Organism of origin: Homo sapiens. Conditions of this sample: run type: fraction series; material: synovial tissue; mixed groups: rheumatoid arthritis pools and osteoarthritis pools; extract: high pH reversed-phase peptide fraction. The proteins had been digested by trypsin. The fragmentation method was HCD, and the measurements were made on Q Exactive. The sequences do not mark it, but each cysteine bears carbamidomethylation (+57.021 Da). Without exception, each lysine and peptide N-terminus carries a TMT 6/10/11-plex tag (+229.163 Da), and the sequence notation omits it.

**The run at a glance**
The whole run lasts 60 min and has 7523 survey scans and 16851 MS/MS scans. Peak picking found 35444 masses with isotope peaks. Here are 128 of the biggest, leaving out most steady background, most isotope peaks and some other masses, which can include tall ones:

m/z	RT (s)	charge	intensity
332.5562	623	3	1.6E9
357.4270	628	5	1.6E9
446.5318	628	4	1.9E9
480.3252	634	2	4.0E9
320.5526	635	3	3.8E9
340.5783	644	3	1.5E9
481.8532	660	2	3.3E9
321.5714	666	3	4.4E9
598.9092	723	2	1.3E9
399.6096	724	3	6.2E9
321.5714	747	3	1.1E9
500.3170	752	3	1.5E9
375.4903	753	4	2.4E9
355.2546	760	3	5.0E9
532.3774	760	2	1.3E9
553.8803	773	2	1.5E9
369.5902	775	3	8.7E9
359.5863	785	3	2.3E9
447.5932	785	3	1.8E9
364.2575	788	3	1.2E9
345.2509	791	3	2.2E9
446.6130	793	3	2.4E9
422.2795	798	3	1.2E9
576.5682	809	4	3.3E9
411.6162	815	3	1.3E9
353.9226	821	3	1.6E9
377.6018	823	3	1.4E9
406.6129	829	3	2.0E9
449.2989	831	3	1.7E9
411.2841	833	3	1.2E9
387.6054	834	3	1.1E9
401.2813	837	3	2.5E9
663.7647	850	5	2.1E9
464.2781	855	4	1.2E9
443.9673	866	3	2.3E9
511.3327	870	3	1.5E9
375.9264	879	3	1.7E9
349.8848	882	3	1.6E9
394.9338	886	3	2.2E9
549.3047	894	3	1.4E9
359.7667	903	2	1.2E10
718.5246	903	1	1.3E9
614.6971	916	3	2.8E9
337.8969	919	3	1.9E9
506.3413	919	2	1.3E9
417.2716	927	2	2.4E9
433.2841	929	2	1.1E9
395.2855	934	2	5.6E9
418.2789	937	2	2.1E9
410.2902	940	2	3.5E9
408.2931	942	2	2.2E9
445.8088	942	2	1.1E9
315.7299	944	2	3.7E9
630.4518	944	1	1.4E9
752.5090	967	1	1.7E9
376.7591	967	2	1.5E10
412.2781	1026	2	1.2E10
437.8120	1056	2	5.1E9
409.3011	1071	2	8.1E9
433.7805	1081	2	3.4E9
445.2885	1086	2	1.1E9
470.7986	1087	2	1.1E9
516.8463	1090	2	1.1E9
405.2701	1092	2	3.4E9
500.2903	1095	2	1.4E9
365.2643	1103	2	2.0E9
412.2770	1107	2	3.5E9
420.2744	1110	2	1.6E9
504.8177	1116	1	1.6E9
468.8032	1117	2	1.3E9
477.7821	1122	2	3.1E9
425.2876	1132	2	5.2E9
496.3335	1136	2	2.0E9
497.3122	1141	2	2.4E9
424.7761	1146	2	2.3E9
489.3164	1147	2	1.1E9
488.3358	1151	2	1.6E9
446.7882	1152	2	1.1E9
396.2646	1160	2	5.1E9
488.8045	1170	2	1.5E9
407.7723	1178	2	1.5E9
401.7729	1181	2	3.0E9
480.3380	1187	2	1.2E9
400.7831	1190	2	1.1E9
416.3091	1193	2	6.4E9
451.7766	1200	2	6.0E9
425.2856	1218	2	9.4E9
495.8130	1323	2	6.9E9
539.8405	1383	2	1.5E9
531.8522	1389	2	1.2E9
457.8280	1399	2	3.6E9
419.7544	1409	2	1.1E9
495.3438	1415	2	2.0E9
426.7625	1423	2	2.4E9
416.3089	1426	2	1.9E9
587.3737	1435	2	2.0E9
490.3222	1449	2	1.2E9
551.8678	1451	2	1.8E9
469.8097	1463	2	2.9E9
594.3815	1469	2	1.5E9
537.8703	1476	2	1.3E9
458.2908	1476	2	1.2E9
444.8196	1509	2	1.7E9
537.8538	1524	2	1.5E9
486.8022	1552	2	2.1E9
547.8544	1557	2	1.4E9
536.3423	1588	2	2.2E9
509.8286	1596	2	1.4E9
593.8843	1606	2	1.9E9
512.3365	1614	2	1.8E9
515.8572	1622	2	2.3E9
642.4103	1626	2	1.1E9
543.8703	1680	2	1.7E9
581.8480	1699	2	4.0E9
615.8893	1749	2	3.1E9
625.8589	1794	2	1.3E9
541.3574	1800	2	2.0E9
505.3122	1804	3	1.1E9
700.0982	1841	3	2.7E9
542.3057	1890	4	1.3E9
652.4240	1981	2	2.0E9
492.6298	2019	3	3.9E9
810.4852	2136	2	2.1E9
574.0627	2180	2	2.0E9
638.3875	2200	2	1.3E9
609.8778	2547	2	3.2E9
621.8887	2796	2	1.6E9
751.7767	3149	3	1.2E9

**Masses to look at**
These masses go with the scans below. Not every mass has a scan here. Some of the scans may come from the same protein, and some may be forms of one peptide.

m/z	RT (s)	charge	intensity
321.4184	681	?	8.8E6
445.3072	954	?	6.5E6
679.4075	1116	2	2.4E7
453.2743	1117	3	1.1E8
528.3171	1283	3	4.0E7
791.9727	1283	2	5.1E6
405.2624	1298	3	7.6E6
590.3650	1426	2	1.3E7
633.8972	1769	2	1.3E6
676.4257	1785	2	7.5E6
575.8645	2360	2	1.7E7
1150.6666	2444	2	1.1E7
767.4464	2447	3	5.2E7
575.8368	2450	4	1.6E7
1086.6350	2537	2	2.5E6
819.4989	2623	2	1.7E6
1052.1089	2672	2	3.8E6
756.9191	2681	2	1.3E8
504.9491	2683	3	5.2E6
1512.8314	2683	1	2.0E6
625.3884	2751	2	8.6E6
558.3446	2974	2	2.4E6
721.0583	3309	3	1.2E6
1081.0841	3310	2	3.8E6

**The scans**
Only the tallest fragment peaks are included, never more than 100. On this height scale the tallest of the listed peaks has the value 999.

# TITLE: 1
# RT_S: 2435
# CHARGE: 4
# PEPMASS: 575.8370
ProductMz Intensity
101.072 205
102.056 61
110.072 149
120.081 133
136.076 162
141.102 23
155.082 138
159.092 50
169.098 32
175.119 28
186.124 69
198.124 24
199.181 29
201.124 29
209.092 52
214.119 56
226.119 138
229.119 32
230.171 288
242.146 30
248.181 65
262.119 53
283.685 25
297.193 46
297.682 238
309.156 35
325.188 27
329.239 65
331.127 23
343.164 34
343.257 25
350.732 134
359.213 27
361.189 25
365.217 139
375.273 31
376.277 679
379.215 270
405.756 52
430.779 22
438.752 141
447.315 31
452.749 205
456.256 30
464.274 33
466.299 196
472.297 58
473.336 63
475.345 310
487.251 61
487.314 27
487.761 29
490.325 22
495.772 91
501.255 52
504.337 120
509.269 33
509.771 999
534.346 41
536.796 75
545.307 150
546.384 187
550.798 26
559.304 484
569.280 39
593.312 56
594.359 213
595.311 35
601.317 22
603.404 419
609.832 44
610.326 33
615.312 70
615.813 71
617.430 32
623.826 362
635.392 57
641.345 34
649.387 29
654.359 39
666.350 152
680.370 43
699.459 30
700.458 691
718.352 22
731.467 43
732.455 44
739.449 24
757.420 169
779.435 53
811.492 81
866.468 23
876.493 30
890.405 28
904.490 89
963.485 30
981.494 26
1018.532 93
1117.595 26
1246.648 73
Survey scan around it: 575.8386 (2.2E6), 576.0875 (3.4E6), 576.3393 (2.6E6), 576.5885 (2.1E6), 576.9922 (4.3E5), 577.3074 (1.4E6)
Interpreted peaks: 376.28 is y1 +K, 475.35 is y2 +V, 546.38 is y3 +A, 603.40 is y4 +G, 700.46 is y5 +P, 350.73 is y5^2, 329.24 is b1 +V, 466.30 is b2 +H, 594.36 is b3 +Q, 297.68 is b3^2, 757.42 is b4 +Y, 379.22 is b4^2, 904.49 is b5 +F, 452.75 is b5^2, 1018.53 is b6 +N, 509.77 is b6^2, 1117.60 is b7 +V, 559.30 is b7^2, 1246.65 is b8 +E, 623.83 is b8^2, 680.37 is b9^2 +L, 811.49 is y6-17, 501.26 is b6-17^2, 615.31 is b8-17^2, 876.49 is a5, 155.08 is int. PG, 186.12 is int. NV-28, 198.12 is int. QP-28, 201.12 is int. VE-28, 214.12 is int. NV, 226.12 is int. QP, 229.12 is int. VE, 262.12 is int. FN, 325.19 is int. PGAV, 343.16 is int. NVE, 361.19 is int. FNV, 101.07 is Q immonium, 102.06 is E immonium, 110.07 is H immonium, 120.08 is F immonium, 136.08 is Y immonium, 230.17 is cleaved tag, 615.81 is b8-17^2 M+1
Leading candidate: VHQYFNVELIQPGAVK (confidence 99%)
From: Complement C3 (C3, P01024)

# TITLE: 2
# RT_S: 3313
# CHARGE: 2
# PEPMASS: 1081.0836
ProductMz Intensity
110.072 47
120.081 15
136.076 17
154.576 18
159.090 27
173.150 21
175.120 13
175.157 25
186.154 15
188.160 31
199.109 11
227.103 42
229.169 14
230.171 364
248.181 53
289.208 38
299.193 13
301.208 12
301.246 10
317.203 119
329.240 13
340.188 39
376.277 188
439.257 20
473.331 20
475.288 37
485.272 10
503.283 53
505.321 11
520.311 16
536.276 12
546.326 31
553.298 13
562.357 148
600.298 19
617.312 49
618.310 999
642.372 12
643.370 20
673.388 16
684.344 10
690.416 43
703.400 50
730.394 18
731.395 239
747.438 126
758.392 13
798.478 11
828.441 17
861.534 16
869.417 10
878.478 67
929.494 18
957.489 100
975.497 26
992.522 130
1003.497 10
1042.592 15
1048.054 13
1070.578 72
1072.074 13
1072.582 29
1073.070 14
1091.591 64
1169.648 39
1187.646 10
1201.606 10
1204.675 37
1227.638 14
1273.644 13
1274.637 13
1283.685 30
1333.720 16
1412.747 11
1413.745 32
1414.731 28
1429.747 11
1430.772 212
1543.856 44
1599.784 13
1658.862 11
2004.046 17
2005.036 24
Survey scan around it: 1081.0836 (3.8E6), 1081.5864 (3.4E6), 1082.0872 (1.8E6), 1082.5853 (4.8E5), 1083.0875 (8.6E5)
Interpreted peaks: 376.28 is y1 +K, 562.36 is y2 +W, 690.42 is y3 +Q, 747.44 is y4 +G, 878.48 is y5 +M, 992.52 is y6 +N, 1091.59 is y7 +V, 1204.68 is y8 +L, 1333.72 is y9 +E, 1430.77 is y10 +P, 1543.86 is y11 +I, 317.20 is b1 +S, 503.28 is b2 +W, 618.31 is b3 +D, 731.40 is b4 +I, 828.44 is b5 +P, 957.49 is b6 +E, 1070.58 is b7 +L, 1169.65 is b8 +V, 1283.69 is b9 +N, 1414.73 is b10 +M, 673.39 is y3-17, 975.50 is y6-17, 1187.65 is y8-17, 1413.75 is y10-17, 485.27 is b2-18, 600.30 is b3-18, 289.21 is a1, 475.29 is a2, 703.40 is a4, 929.49 is a6, 1072.07 is precursor-18^2, 199.11 is int. PE-28, 227.10 is int. PE, 340.19 is int. IPE, 439.26 is int. PELV, 553.30 is int. PELVN, 684.34 is int. PELVNM, 159.09 is W immonium, 230.17 is cleaved tag, 1072.58 is precursor-18^2 M+1
Leading candidate: SWDIPELVNMGQWK (confidence 99%)
From: Complement C3 (C3, P01024)

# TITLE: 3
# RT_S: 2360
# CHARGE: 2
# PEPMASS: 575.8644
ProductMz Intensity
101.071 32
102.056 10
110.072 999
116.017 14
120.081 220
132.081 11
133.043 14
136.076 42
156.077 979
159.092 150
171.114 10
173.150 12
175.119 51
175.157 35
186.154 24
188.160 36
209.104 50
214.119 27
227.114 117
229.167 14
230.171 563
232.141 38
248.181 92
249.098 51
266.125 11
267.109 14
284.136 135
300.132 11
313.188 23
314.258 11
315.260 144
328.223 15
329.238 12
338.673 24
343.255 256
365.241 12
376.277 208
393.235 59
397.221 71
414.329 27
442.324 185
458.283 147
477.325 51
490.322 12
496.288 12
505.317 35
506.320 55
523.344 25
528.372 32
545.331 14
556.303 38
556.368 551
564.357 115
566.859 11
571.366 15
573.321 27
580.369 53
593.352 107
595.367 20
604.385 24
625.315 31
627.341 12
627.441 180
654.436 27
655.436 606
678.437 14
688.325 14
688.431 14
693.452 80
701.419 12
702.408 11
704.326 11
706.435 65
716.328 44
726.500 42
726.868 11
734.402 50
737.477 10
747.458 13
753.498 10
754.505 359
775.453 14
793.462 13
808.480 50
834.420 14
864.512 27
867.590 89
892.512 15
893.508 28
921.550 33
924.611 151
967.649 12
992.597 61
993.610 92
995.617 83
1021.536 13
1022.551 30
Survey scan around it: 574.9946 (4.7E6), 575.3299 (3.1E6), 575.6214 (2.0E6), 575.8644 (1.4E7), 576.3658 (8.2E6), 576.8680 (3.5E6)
Interpreted peaks: 156.08 is y1 +H, 227.11 is y2 +A, 284.14 is y3 +G, 397.22 is y4 +L, 496.29 is y5 +V, 595.37 is y6 +V, 556.37 is b3 +AVR, 655.44 is b4 +V, 328.22 is b4^2, 754.51 is b5 +V, 867.59 is b6 +L, 924.61 is b7 +G, 209.10 is y2-18, 266.13 is y3-18, 737.48 is b5-17, 528.37 is a3, 566.86 is precursor-18^2, 171.11 is int. LG, 110.07 is H immonium, 230.17 is cleaved tag
Leading candidate: AVRVVLGAH (confidence 90%)
From: Neutrophil elastase (ELANE, P08246)

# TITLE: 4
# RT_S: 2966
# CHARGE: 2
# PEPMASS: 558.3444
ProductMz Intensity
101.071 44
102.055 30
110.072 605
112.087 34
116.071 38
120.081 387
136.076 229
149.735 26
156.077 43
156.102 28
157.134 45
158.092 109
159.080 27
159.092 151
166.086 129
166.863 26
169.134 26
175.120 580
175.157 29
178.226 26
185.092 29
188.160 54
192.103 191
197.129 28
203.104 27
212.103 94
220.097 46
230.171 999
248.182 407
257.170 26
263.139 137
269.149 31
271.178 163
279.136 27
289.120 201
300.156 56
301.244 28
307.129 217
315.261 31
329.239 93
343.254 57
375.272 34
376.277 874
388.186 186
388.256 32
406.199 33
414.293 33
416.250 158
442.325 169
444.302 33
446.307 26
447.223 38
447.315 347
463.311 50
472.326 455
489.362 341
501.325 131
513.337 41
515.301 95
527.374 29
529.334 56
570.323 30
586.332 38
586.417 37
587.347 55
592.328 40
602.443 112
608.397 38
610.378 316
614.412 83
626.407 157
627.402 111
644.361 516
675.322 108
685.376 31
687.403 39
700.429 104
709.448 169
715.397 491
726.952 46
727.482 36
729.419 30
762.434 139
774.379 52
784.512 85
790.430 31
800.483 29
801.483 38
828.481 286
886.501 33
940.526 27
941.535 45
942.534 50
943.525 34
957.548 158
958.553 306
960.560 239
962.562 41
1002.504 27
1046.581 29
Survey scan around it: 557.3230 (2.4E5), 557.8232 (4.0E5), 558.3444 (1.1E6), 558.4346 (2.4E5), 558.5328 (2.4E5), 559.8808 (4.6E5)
Interpreted peaks: 175.12 is y1 +R, 472.33 is y4 +AII, 587.35 is y5 +D, 700.43 is y6 +L, 416.25 is b1 +W, 529.33 is b2 +L, 644.36 is b3 +D, 715.40 is b4 +A, 828.48 is b5 +I, 158.09 is y1-17, 271.18 is y2-17, 570.32 is y5-17, 388.26 is a1, 687.40 is a4, 800.48 is a5, 300.16 is int. LDA, 112.09 is R-17 immonium, 159.09 is W immonium, 230.17 is cleaved tag
Leading candidate: WLDAIIR (confidence 98%)
From: Phosphatidylinositol 3,4,5-trisphosphate-dependent Rac exchanger 1 protein (PREX1, Q8TCU6)

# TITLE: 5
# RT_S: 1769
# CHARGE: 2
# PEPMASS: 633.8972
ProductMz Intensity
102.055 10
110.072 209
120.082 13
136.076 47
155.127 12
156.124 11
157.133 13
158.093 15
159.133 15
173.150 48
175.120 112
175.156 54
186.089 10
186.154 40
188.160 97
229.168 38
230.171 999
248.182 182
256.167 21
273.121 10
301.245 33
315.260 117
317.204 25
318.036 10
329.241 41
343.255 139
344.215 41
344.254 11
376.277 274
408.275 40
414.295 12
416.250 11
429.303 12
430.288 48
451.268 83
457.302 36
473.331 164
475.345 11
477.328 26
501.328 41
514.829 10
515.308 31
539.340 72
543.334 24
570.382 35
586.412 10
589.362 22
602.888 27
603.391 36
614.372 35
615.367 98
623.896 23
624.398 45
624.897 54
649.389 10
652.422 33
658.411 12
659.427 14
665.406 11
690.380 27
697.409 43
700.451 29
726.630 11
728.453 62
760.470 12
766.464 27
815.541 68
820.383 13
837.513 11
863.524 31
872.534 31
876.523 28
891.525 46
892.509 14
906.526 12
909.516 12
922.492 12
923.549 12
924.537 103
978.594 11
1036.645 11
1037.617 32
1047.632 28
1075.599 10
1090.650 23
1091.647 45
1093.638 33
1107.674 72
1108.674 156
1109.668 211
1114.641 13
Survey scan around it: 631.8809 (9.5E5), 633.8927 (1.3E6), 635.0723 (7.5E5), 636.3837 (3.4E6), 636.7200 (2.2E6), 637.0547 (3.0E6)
Interpreted peaks: 376.28 is y1 +K, 539.34 is y2 +Y, 652.42 is y3 +L, 766.46 is y4 +N, 837.51 is y5 +A, 924.54 is y6 +S, 343.26 is b1 +I, 430.29 is b2 +S, 501.33 is b3 +A, 615.37 is b4 +N, 728.45 is b5 +L, 891.53 is b6 +Y, 906.53 is y6-18, 315.26 is a1, 473.33 is a3, 863.52 is a6, 624.90 is precursor-18^2, 273.12 is int. SAN, 136.08 is Y immonium, 230.17 is cleaved tag
Leading candidate: ISANLYK (confidence 99%)
From: Cullin-4B (CUL4B, Q13620)

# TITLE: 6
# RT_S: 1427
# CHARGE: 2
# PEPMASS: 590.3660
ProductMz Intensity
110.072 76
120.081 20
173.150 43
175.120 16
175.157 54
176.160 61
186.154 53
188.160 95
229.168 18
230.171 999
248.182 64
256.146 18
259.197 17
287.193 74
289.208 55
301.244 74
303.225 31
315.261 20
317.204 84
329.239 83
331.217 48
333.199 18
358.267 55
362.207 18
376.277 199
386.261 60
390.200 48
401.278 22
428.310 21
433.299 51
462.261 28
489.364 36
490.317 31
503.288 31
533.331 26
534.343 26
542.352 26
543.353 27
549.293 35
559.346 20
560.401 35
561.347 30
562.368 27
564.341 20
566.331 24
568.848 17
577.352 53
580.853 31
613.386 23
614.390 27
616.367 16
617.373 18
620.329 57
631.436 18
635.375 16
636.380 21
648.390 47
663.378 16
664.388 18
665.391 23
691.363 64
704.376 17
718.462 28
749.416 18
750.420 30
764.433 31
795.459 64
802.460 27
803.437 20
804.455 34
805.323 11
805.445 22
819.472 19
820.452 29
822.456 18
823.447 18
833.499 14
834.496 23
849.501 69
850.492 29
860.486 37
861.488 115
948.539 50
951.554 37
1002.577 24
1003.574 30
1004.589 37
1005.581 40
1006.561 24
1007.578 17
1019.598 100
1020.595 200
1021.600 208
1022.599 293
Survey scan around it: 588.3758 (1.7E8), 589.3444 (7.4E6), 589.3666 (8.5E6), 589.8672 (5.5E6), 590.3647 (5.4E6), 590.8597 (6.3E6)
Interpreted peaks: 376.28 is y1 +K, 489.36 is y2 +L, 560.40 is y3 +A, 631.44 is y4 +A, 718.46 is y5 +S, 849.50 is y6 +M, 331.22 is b1 +T, 462.26 is b2 +M, 549.29 is b3 +S, 620.33 is b4 +A, 691.36 is b5 +A, 804.46 is b6 +L, 358.27 is y1-18, 303.23 is a1, 230.17 is cleaved tag
Leading candidate: TMSAALK (confidence 90%)
From: Lipoamide acyltransferase component of branched-chain alpha-keto acid dehydrogenase complex, mitochondrial (DBT, P11182)

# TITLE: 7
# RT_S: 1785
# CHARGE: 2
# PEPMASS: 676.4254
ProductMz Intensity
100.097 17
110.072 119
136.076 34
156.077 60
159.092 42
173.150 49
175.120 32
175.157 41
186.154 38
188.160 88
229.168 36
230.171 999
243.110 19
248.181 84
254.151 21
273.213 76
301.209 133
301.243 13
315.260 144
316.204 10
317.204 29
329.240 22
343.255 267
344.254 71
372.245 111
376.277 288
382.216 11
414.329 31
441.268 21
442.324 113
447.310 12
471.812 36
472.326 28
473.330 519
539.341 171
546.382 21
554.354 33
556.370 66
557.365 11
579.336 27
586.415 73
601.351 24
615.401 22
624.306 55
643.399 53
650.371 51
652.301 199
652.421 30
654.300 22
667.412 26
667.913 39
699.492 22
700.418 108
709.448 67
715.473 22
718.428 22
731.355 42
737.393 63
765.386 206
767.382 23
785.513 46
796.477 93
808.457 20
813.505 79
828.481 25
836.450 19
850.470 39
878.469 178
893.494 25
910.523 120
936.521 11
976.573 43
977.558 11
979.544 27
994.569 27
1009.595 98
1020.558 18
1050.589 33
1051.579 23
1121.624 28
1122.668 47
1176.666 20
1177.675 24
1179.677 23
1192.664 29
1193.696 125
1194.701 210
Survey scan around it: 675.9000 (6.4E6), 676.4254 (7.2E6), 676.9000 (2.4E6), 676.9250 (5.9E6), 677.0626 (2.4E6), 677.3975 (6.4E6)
Interpreted peaks: 376.28 is y1 +K, 539.34 is y2 +Y, 652.42 is y3 +I, 709.45 is y4 +G, 796.48 is y5 +S, 910.52 is y6 +N, 1009.60 is y7 +V, 343.26 is b1 +L, 442.32 is b2 +V, 556.37 is b3 +N, 643.40 is b4 +S, 700.42 is b5 +G, 813.51 is b6 +I, 976.57 is b7 +Y, 893.49 is y6-17, 315.26 is a1, 414.33 is a2, 615.40 is a4, 785.51 is a6, 667.41 is precursor-18^2, 667.91 is precursor-17^2, 136.08 is Y immonium, 230.17 is cleaved tag
Leading candidate: LVNSGIYK (confidence 99%)
From: Anoctamin-6 (ANO6, Q4KMQ2)

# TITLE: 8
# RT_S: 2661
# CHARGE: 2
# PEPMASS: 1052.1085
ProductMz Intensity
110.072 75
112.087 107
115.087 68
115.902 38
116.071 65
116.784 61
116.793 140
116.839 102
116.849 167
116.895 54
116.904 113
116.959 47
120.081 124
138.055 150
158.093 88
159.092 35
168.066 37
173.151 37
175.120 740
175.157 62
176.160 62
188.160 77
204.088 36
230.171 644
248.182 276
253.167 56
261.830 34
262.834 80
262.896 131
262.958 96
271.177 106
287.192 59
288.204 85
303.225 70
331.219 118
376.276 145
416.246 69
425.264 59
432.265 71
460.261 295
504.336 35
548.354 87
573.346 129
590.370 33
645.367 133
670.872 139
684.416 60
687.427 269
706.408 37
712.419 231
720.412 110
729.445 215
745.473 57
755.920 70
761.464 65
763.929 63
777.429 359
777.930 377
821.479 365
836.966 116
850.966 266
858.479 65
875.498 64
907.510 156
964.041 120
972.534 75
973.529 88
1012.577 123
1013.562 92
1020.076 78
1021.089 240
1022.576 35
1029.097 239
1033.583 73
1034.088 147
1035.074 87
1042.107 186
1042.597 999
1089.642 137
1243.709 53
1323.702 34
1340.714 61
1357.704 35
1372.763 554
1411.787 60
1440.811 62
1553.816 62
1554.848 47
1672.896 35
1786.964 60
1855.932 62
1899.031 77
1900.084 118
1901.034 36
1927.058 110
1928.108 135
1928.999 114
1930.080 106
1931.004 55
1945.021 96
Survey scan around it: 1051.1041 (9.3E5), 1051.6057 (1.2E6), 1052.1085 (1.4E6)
Interpreted peaks: 175.12 is y1 +R, 288.20 is y2 +L, 548.35 is y4 +FL, 761.46 is y6 +VN, 875.50 is y7 +N, 1089.64 is y9 +TL, 1372.76 is y12 +PGE, 821.48 is y14^2 +LR, 331.22 is b1 +T, 460.26 is b2 +E, 573.35 is b3 +L, 729.45 is b4 +R, 1012.58 is b7 +PGE, 670.87 is b10^2 +TLN, 720.41 is b11^2 +V, 777.43 is b12^2 +N, 850.97 is b13^2 +F, 907.51 is b14^2 +L, 1927.06 is b15 +L, 964.04 is b15^2, 158.09 is y1-17, 271.18 is y2-17, 645.37 is y5-17, 858.48 is y7-17, 755.92 is y13-18^2, 712.42 is b4-17, 1323.70 is b10-17, 303.23 is a1, 432.27 is a2, 1042.11 is precursor-18^2, 1042.60 is precursor-17^2, 112.09 is R-17 immonium, 120.08 is F immonium, 230.17 is cleaved tag, 777.93 is b12^2 M+1
Leading candidate: TELRPGETLNVNFLLR via the M+2 peak (confidence 99%)
From: Complement C3 (C3, P01024)

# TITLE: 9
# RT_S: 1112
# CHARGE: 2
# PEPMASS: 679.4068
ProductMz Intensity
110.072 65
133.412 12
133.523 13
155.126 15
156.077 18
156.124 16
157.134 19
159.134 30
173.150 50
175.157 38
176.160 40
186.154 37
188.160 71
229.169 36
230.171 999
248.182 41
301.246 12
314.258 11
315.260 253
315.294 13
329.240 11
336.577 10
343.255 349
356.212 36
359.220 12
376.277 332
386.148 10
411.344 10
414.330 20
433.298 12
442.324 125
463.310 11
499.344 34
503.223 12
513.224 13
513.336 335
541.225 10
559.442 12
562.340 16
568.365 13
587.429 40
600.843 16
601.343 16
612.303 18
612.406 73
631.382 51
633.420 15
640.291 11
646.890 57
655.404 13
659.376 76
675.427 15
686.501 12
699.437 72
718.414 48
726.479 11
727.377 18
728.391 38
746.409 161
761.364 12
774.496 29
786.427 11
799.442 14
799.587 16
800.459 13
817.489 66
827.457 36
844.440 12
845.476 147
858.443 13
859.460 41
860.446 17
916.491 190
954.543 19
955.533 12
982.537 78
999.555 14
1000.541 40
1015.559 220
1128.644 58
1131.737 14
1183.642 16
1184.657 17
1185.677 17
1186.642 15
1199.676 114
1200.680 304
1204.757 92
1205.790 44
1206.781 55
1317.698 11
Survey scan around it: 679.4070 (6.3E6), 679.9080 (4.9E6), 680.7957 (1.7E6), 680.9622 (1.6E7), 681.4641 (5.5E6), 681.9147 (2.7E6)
Interpreted peaks: 376.28 is y1 +K, 513.34 is y2 +H, 612.41 is y3 +V, 699.44 is y4 +S, 916.49 is y6 +GC, 1015.56 is y7 +V, 343.26 is b1 +I, 442.32 is b2 +V, 499.34 is b3 +G, 659.38 is b4 +C, 746.41 is b5 +S, 845.48 is b6 +V, 982.54 is b7 +H, 315.26 is a1, 414.33 is a2, 631.38 is a4, 718.41 is a5, 817.49 is a6, 954.54 is a7, 110.07 is H immonium, 230.17 is cleaved tag
Leading candidate: IVGCSVHK (confidence 99%)
From: Heterogeneous nuclear ribonucleoproteins C1/C2 (HNRNPC, P07910) (or a close relative)

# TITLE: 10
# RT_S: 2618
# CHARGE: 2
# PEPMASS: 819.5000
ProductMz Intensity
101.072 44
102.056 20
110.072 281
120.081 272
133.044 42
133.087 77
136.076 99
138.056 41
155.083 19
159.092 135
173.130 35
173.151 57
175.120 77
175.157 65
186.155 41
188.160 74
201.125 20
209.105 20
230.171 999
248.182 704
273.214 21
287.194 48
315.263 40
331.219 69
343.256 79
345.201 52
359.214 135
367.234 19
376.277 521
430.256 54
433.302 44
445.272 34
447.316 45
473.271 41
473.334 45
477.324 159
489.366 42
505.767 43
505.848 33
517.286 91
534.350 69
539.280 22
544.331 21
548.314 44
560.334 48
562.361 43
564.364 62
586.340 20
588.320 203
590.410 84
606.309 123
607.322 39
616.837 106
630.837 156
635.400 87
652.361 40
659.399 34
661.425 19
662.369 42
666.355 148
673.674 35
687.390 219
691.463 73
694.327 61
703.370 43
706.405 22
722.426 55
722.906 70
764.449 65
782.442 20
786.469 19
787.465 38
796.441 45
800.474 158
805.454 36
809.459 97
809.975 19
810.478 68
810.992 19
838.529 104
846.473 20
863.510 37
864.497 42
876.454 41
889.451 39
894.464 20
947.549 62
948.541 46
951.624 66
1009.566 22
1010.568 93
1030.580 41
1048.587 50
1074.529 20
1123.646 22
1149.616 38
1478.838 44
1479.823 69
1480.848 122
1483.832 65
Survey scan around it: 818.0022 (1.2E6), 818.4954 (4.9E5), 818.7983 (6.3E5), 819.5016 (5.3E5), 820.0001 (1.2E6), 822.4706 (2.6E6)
Interpreted peaks: 376.28 is y1 +K, 477.32 is y2 +T, 590.41 is y3 +I, 691.46 is y4 +T, 838.53 is y5 +F, 951.62 is y6 +L, 359.21 is b1 +E, 430.26 is b2 +A, 517.29 is b3 +S, 588.32 is b4 +A, 687.39 is b5 +V, 800.47 is b6 +L, 947.55 is b7 +F, 1048.59 is b8 +T, 1030.58 is b8-18, 331.22 is a1, 659.40 is a5, 810.99 is precursor-17^2, 102.06 is E immonium, 120.08 is F immonium, 230.17 is cleaved tag
Leading candidate: EASAVLFTITK (confidence 99%)
From: Ribosomal protein S6 kinase alpha-3 (RPS6KA3, P51812)

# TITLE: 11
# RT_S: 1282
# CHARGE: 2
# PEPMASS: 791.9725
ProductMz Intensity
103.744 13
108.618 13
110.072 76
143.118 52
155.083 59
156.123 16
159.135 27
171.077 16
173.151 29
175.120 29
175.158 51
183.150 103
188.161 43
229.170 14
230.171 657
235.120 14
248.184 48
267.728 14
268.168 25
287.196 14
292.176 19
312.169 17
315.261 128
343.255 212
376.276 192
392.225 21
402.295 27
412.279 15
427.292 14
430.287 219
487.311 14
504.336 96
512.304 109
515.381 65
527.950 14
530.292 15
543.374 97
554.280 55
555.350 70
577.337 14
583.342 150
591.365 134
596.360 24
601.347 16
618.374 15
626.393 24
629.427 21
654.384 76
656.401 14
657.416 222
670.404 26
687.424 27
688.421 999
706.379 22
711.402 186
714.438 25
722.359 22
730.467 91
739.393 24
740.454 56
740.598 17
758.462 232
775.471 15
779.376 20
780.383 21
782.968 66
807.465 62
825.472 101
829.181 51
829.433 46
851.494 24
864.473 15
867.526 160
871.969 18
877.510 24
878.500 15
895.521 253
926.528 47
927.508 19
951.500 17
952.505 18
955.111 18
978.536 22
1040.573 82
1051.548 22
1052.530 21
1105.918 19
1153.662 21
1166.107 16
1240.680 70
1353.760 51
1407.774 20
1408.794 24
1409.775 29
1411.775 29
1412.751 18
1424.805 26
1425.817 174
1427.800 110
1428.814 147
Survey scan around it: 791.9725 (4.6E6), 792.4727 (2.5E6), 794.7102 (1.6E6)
Interpreted peaks: 376.28 is y1 +K, 504.34 is y2 +Q, 591.37 is y3 +S, 688.42 is y4 +P, 825.47 is y5 +H, 926.53 is y6 +T, 1040.57 is y7 +N, 1153.66 is y8 +I, 577.34 is y8^2, 1240.68 is y9 +S, 343.26 is b1 +L, 430.29 is b2 +S, 543.37 is b3 +I, 657.42 is b4 +N, 758.46 is b5 +T, 895.52 is b6 +H, 487.31 is y2-17, 670.40 is y4-18, 807.47 is y5-18, 412.28 is b2-18, 740.45 is b5-18, 877.51 is b6-18, 878.50 is b6-17, 315.26 is a1, 402.30 is a2, 515.38 is a3, 730.47 is a5, 867.53 is a6, 782.97 is precursor-18^2, 235.12 is int. HP, 110.07 is H immonium, 230.17 is cleaved tag
Leading candidate: LSINTHPSQK (confidence 99%)
From: Complement C3 (C3, P01024)

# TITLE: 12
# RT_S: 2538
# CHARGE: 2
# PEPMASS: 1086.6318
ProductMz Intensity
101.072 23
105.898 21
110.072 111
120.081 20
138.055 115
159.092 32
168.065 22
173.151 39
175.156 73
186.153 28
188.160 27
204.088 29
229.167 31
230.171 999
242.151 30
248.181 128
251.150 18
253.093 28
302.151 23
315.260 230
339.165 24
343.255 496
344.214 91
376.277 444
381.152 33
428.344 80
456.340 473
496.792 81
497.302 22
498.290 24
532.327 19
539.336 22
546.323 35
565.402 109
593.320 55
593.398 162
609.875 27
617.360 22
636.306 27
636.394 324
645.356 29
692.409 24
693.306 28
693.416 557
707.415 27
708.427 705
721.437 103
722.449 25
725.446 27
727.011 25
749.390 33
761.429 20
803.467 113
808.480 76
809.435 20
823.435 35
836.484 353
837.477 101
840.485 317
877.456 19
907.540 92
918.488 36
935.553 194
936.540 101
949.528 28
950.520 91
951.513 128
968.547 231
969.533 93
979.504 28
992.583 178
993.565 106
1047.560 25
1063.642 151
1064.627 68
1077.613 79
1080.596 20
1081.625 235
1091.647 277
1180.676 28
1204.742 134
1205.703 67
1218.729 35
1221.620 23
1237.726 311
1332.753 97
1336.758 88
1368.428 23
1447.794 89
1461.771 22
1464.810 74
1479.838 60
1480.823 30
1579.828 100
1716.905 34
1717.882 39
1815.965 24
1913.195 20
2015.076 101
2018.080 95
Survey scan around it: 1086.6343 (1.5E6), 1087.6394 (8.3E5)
Interpreted peaks: 376.28 is y1 +K, 539.34 is y2 +Y, 636.39 is y3 +P, 693.42 is y4 +G, 840.49 is y5 +F, 968.55 is y6 +Q, 1081.63 is y7 +I, 1237.73 is y9 +GV, 343.26 is b1 +L, 456.34 is b2 +L, 593.40 is b3 +H, 708.43 is b4 +D, 836.48 is b5 +Q, 935.55 is b6 +V, 992.58 is b7 +G, 496.79 is b7^2, 1091.65 is b8 +V, 546.32 is b8^2, 1204.74 is b9 +I, 1479.84 is b11 +QF, 951.51 is y6-17, 315.26 is a1, 428.34 is a2, 565.40 is a3, 242.15 is int. IQ, 251.15 is int. LH, 253.09 is int. HD, 302.15 is int. FGP, 381.15 is int. HDQ, 101.07 is Q immonium, 110.07 is H immonium, 120.08 is F immonium, 230.17 is cleaved tag
Leading candidate: LLHDQVGVIQFGPYK (confidence 99%)
From: Coatomer subunit alpha (COPA, P53621)

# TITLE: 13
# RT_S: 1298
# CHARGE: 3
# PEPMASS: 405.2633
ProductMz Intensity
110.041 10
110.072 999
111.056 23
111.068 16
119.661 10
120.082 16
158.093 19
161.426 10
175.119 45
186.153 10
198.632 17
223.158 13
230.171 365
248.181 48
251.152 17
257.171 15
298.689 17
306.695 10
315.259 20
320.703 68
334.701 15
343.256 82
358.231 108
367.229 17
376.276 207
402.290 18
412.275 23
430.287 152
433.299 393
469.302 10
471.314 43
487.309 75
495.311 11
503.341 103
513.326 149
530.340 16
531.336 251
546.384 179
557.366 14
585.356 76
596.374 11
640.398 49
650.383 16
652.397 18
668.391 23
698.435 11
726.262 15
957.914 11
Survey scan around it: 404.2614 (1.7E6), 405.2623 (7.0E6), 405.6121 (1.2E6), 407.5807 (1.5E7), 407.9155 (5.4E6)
Interpreted peaks: 376.28 is y1 +K, 433.30 is y2 +G, 546.38 is y3 +L, 343.26 is b1 +L, 430.29 is b2 +S, 531.34 is b3 +T, 668.39 is b4 +H, 334.70 is b4^2, 412.28 is b2-18, 513.33 is b3-18, 650.38 is b4-18, 315.26 is a1, 402.29 is a2, 503.34 is a3, 640.40 is a4, 223.16 is int. HL-28, 251.15 is int. HL, 110.07 is H immonium, 230.17 is cleaved tag
Leading candidate: LSTHLGK (confidence 99%)
From: Transmembrane protein 65 (TMEM65, Q6PI78)

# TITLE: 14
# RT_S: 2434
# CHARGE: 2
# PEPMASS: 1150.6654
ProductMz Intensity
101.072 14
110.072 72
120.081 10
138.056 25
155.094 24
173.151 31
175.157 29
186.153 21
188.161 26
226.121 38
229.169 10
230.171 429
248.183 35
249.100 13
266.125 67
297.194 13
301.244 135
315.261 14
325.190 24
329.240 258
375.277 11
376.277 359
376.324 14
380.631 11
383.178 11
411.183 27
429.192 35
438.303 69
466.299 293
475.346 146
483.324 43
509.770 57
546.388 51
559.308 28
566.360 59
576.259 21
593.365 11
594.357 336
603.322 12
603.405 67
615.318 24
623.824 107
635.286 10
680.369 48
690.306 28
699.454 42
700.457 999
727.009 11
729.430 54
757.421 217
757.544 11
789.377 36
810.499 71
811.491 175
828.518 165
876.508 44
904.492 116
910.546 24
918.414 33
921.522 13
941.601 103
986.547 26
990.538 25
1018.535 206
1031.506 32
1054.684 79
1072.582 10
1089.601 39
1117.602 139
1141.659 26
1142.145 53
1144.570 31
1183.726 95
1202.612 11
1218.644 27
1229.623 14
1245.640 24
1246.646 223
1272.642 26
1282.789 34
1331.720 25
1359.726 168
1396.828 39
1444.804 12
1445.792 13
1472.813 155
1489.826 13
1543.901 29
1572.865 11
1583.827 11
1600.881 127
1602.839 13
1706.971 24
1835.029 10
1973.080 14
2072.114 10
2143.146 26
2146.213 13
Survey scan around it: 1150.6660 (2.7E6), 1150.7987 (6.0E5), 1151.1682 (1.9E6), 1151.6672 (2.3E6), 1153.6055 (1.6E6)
Same neutral mass as scan 1, at another charge and at about the same time. Recurring here: scan 1's b8, b8^2, b9^2, y1, y2, y3, y4 and y5.
Interpreted peaks: 376.28 is y1 +K, 475.35 is y2 +V, 546.39 is y3 +A, 603.41 is y4 +G, 700.46 is y5 +P, 828.52 is y6 +Q, 941.60 is y7 +I, 1054.68 is y8 +L, 1183.73 is y9 +E, 1282.79 is y10 +V, 1396.83 is y11 +N, 1543.90 is y12 +F, 1706.97 is y13 +Y, 1835.03 is y14 +Q, 986.55 is y15^2 +H, 329.24 is b1 +V, 466.30 is b2 +H, 594.36 is b3 +Q, 757.42 is b4 +Y, 904.49 is b5 +F, 1018.54 is b6 +N, 1117.60 is b7 +V, 1246.65 is b8 +E, 623.82 is b8^2, 1359.73 is b9 +L, 680.37 is b9^2, 1472.81 is b10 +I, 1600.88 is b11 +Q, 811.49 is y6-17, 1229.62 is b8-17, 615.32 is b8-17^2, 301.24 is a1, 438.30 is a2, 566.36 is a3, 729.43 is a4, 990.54 is a6, 1089.60 is a7, 1218.64 is a8, 1141.66 is precursor-18^2, 1142.15 is precursor-17^2, 226.12 is int. QP, 266.13 is int. HQ, 325.19 is int. PGAV, 429.19 is int. HQY, 576.26 is int. HQYF, 101.07 is Q immonium, 110.07 is H immonium, 120.08 is F immonium, 230.17 is cleaved tag
Leading candidate: VHQYFNVELIQPGAVK (confidence 99%)
From: Complement C3 (C3, P01024)

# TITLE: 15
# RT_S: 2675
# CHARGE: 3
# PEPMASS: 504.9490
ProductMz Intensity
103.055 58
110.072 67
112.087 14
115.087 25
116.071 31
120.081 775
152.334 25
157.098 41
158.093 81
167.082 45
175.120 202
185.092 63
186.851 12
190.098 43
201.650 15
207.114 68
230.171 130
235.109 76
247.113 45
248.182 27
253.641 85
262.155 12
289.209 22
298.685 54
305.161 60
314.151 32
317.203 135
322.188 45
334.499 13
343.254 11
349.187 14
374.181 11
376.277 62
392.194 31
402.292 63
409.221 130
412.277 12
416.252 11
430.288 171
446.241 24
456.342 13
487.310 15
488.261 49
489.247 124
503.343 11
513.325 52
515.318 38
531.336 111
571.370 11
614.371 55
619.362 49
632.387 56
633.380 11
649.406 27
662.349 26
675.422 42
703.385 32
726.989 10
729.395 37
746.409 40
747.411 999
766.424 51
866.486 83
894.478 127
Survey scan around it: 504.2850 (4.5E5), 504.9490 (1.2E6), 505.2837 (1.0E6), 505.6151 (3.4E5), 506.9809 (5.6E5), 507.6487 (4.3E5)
Interpreted peaks: 175.12 is y1 +R, 322.19 is y2 +F, 409.22 is y3 +S, 253.64 is y4^2 +P, 619.36 is y5 +I, 766.42 is y6 +F, 317.20 is b1 +S, 430.29 is b2 +I, 531.34 is b3 +T, 632.39 is b4 +T, 747.41 is b5 +D, 894.48 is b6 +F, 158.09 is y1-17, 305.16 is y2-17, 392.19 is y3-17, 488.26 is y4-18, 489.25 is y4-17, 412.28 is b2-18, 513.33 is b3-18, 614.37 is b4-18, 729.40 is b5-18, 289.21 is a1, 402.29 is a2, 503.34 is a3, 866.49 is a6, 157.10 is int. PS-28, 167.08 is int. PS-18, 185.09 is int. PS, 207.11 is int. SF-28, 235.11 is int. SF, 112.09 is R-17 immonium, 120.08 is F immonium, 230.17 is cleaved tag
Leading candidate: SITTDFIPSFR (confidence 99%)
From: Complement C3 (C3, P01024)

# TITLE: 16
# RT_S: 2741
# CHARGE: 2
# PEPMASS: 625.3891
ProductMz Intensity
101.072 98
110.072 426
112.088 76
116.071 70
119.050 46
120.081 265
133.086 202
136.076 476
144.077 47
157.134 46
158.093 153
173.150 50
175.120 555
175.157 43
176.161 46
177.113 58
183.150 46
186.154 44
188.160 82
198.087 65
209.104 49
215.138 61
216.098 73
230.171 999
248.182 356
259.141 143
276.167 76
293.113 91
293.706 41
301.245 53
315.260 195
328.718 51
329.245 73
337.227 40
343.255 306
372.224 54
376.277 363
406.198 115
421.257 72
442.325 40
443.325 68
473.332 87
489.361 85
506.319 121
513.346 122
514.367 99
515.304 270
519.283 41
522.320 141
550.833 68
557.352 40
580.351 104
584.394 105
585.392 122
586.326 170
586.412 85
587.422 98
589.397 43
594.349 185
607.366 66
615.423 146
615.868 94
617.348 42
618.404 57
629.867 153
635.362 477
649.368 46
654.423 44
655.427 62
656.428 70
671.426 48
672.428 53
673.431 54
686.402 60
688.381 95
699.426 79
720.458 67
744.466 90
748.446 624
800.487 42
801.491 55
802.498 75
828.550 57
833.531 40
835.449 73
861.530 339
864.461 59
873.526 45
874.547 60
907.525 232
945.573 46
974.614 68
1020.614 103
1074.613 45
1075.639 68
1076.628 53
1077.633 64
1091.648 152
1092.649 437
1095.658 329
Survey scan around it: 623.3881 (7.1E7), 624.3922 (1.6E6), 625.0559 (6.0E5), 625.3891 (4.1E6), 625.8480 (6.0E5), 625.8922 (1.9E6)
Interpreted peaks: 175.12 is y1 +R, 276.17 is y2 +T, 615.42 is y5 +LII, 744.47 is y6 +E, 907.53 is y7 +Y, 343.26 is b1 +L, 506.32 is b2 +Y, 635.36 is b3 +E, 748.45 is b4 +L, 861.53 is b5 +I, 974.61 is b6 +I, 158.09 is y1-17, 259.14 is y2-17, 372.22 is y3-17, 617.35 is b3-18, 315.26 is a1, 607.37 is a3, 833.53 is a5, 406.20 is int. YEL, 519.28 is int. YELI, 112.09 is R-17 immonium, 136.08 is Y immonium, 230.17 is cleaved tag
Leading candidate: LYELIITR (confidence 99%)
From: Calpain-1 catalytic subunit (CAPN1, P07384)

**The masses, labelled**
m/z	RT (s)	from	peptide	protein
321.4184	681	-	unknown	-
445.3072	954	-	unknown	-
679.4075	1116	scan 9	IVGCSVHK	HNRNPC (or a close relative)
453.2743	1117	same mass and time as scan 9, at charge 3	IVGCSVHK	HNRNPC (or a close relative)
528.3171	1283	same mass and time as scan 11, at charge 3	LSINTHPSQK	C3
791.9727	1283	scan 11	LSINTHPSQK	C3
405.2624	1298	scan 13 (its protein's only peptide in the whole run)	LSTHLGK	TMEM65 (rests on one peptide)
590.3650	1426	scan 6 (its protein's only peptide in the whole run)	TMSAALK	DBT (rests on one peptide)
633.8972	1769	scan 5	ISANLYK	CUL4B
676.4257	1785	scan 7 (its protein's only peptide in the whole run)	LVNSGIYK	ANO6 (rests on one peptide)
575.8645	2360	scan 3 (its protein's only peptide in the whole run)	AVRVVLGAH	ELANE (rests on one peptide)
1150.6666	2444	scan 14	VHQYFNVELIQPGAVK	C3
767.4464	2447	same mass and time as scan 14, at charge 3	VHQYFNVELIQPGAVK	C3
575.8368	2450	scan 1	VHQYFNVELIQPGAVK	C3
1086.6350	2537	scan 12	LLHDQVGVIQFGPYK	COPA
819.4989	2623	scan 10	EASAVLFTITK	RPS6KA3
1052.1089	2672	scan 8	TELRPGETLNVNFLLR via the M+2 peak	C3
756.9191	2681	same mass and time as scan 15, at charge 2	SITTDFIPSFR	C3
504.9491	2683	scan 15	SITTDFIPSFR	C3
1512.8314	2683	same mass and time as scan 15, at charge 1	SITTDFIPSFR	C3
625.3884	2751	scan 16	LYELIITR	CAPN1
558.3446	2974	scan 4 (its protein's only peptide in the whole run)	WLDAIIR	PREX1 (rests on one peptide)
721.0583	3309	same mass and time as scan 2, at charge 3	SWDIPELVNMGQWK	C3
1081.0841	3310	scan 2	SWDIPELVNMGQWK	C3

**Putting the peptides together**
- Scans 1, 2, 8, 11, 14 and 15: 5 peptides of Complement C3 (C3, P01024). These scans cover residues 192-205, 409-418, 463-478, 520-530 and 1463-1478 of its 1663 residues.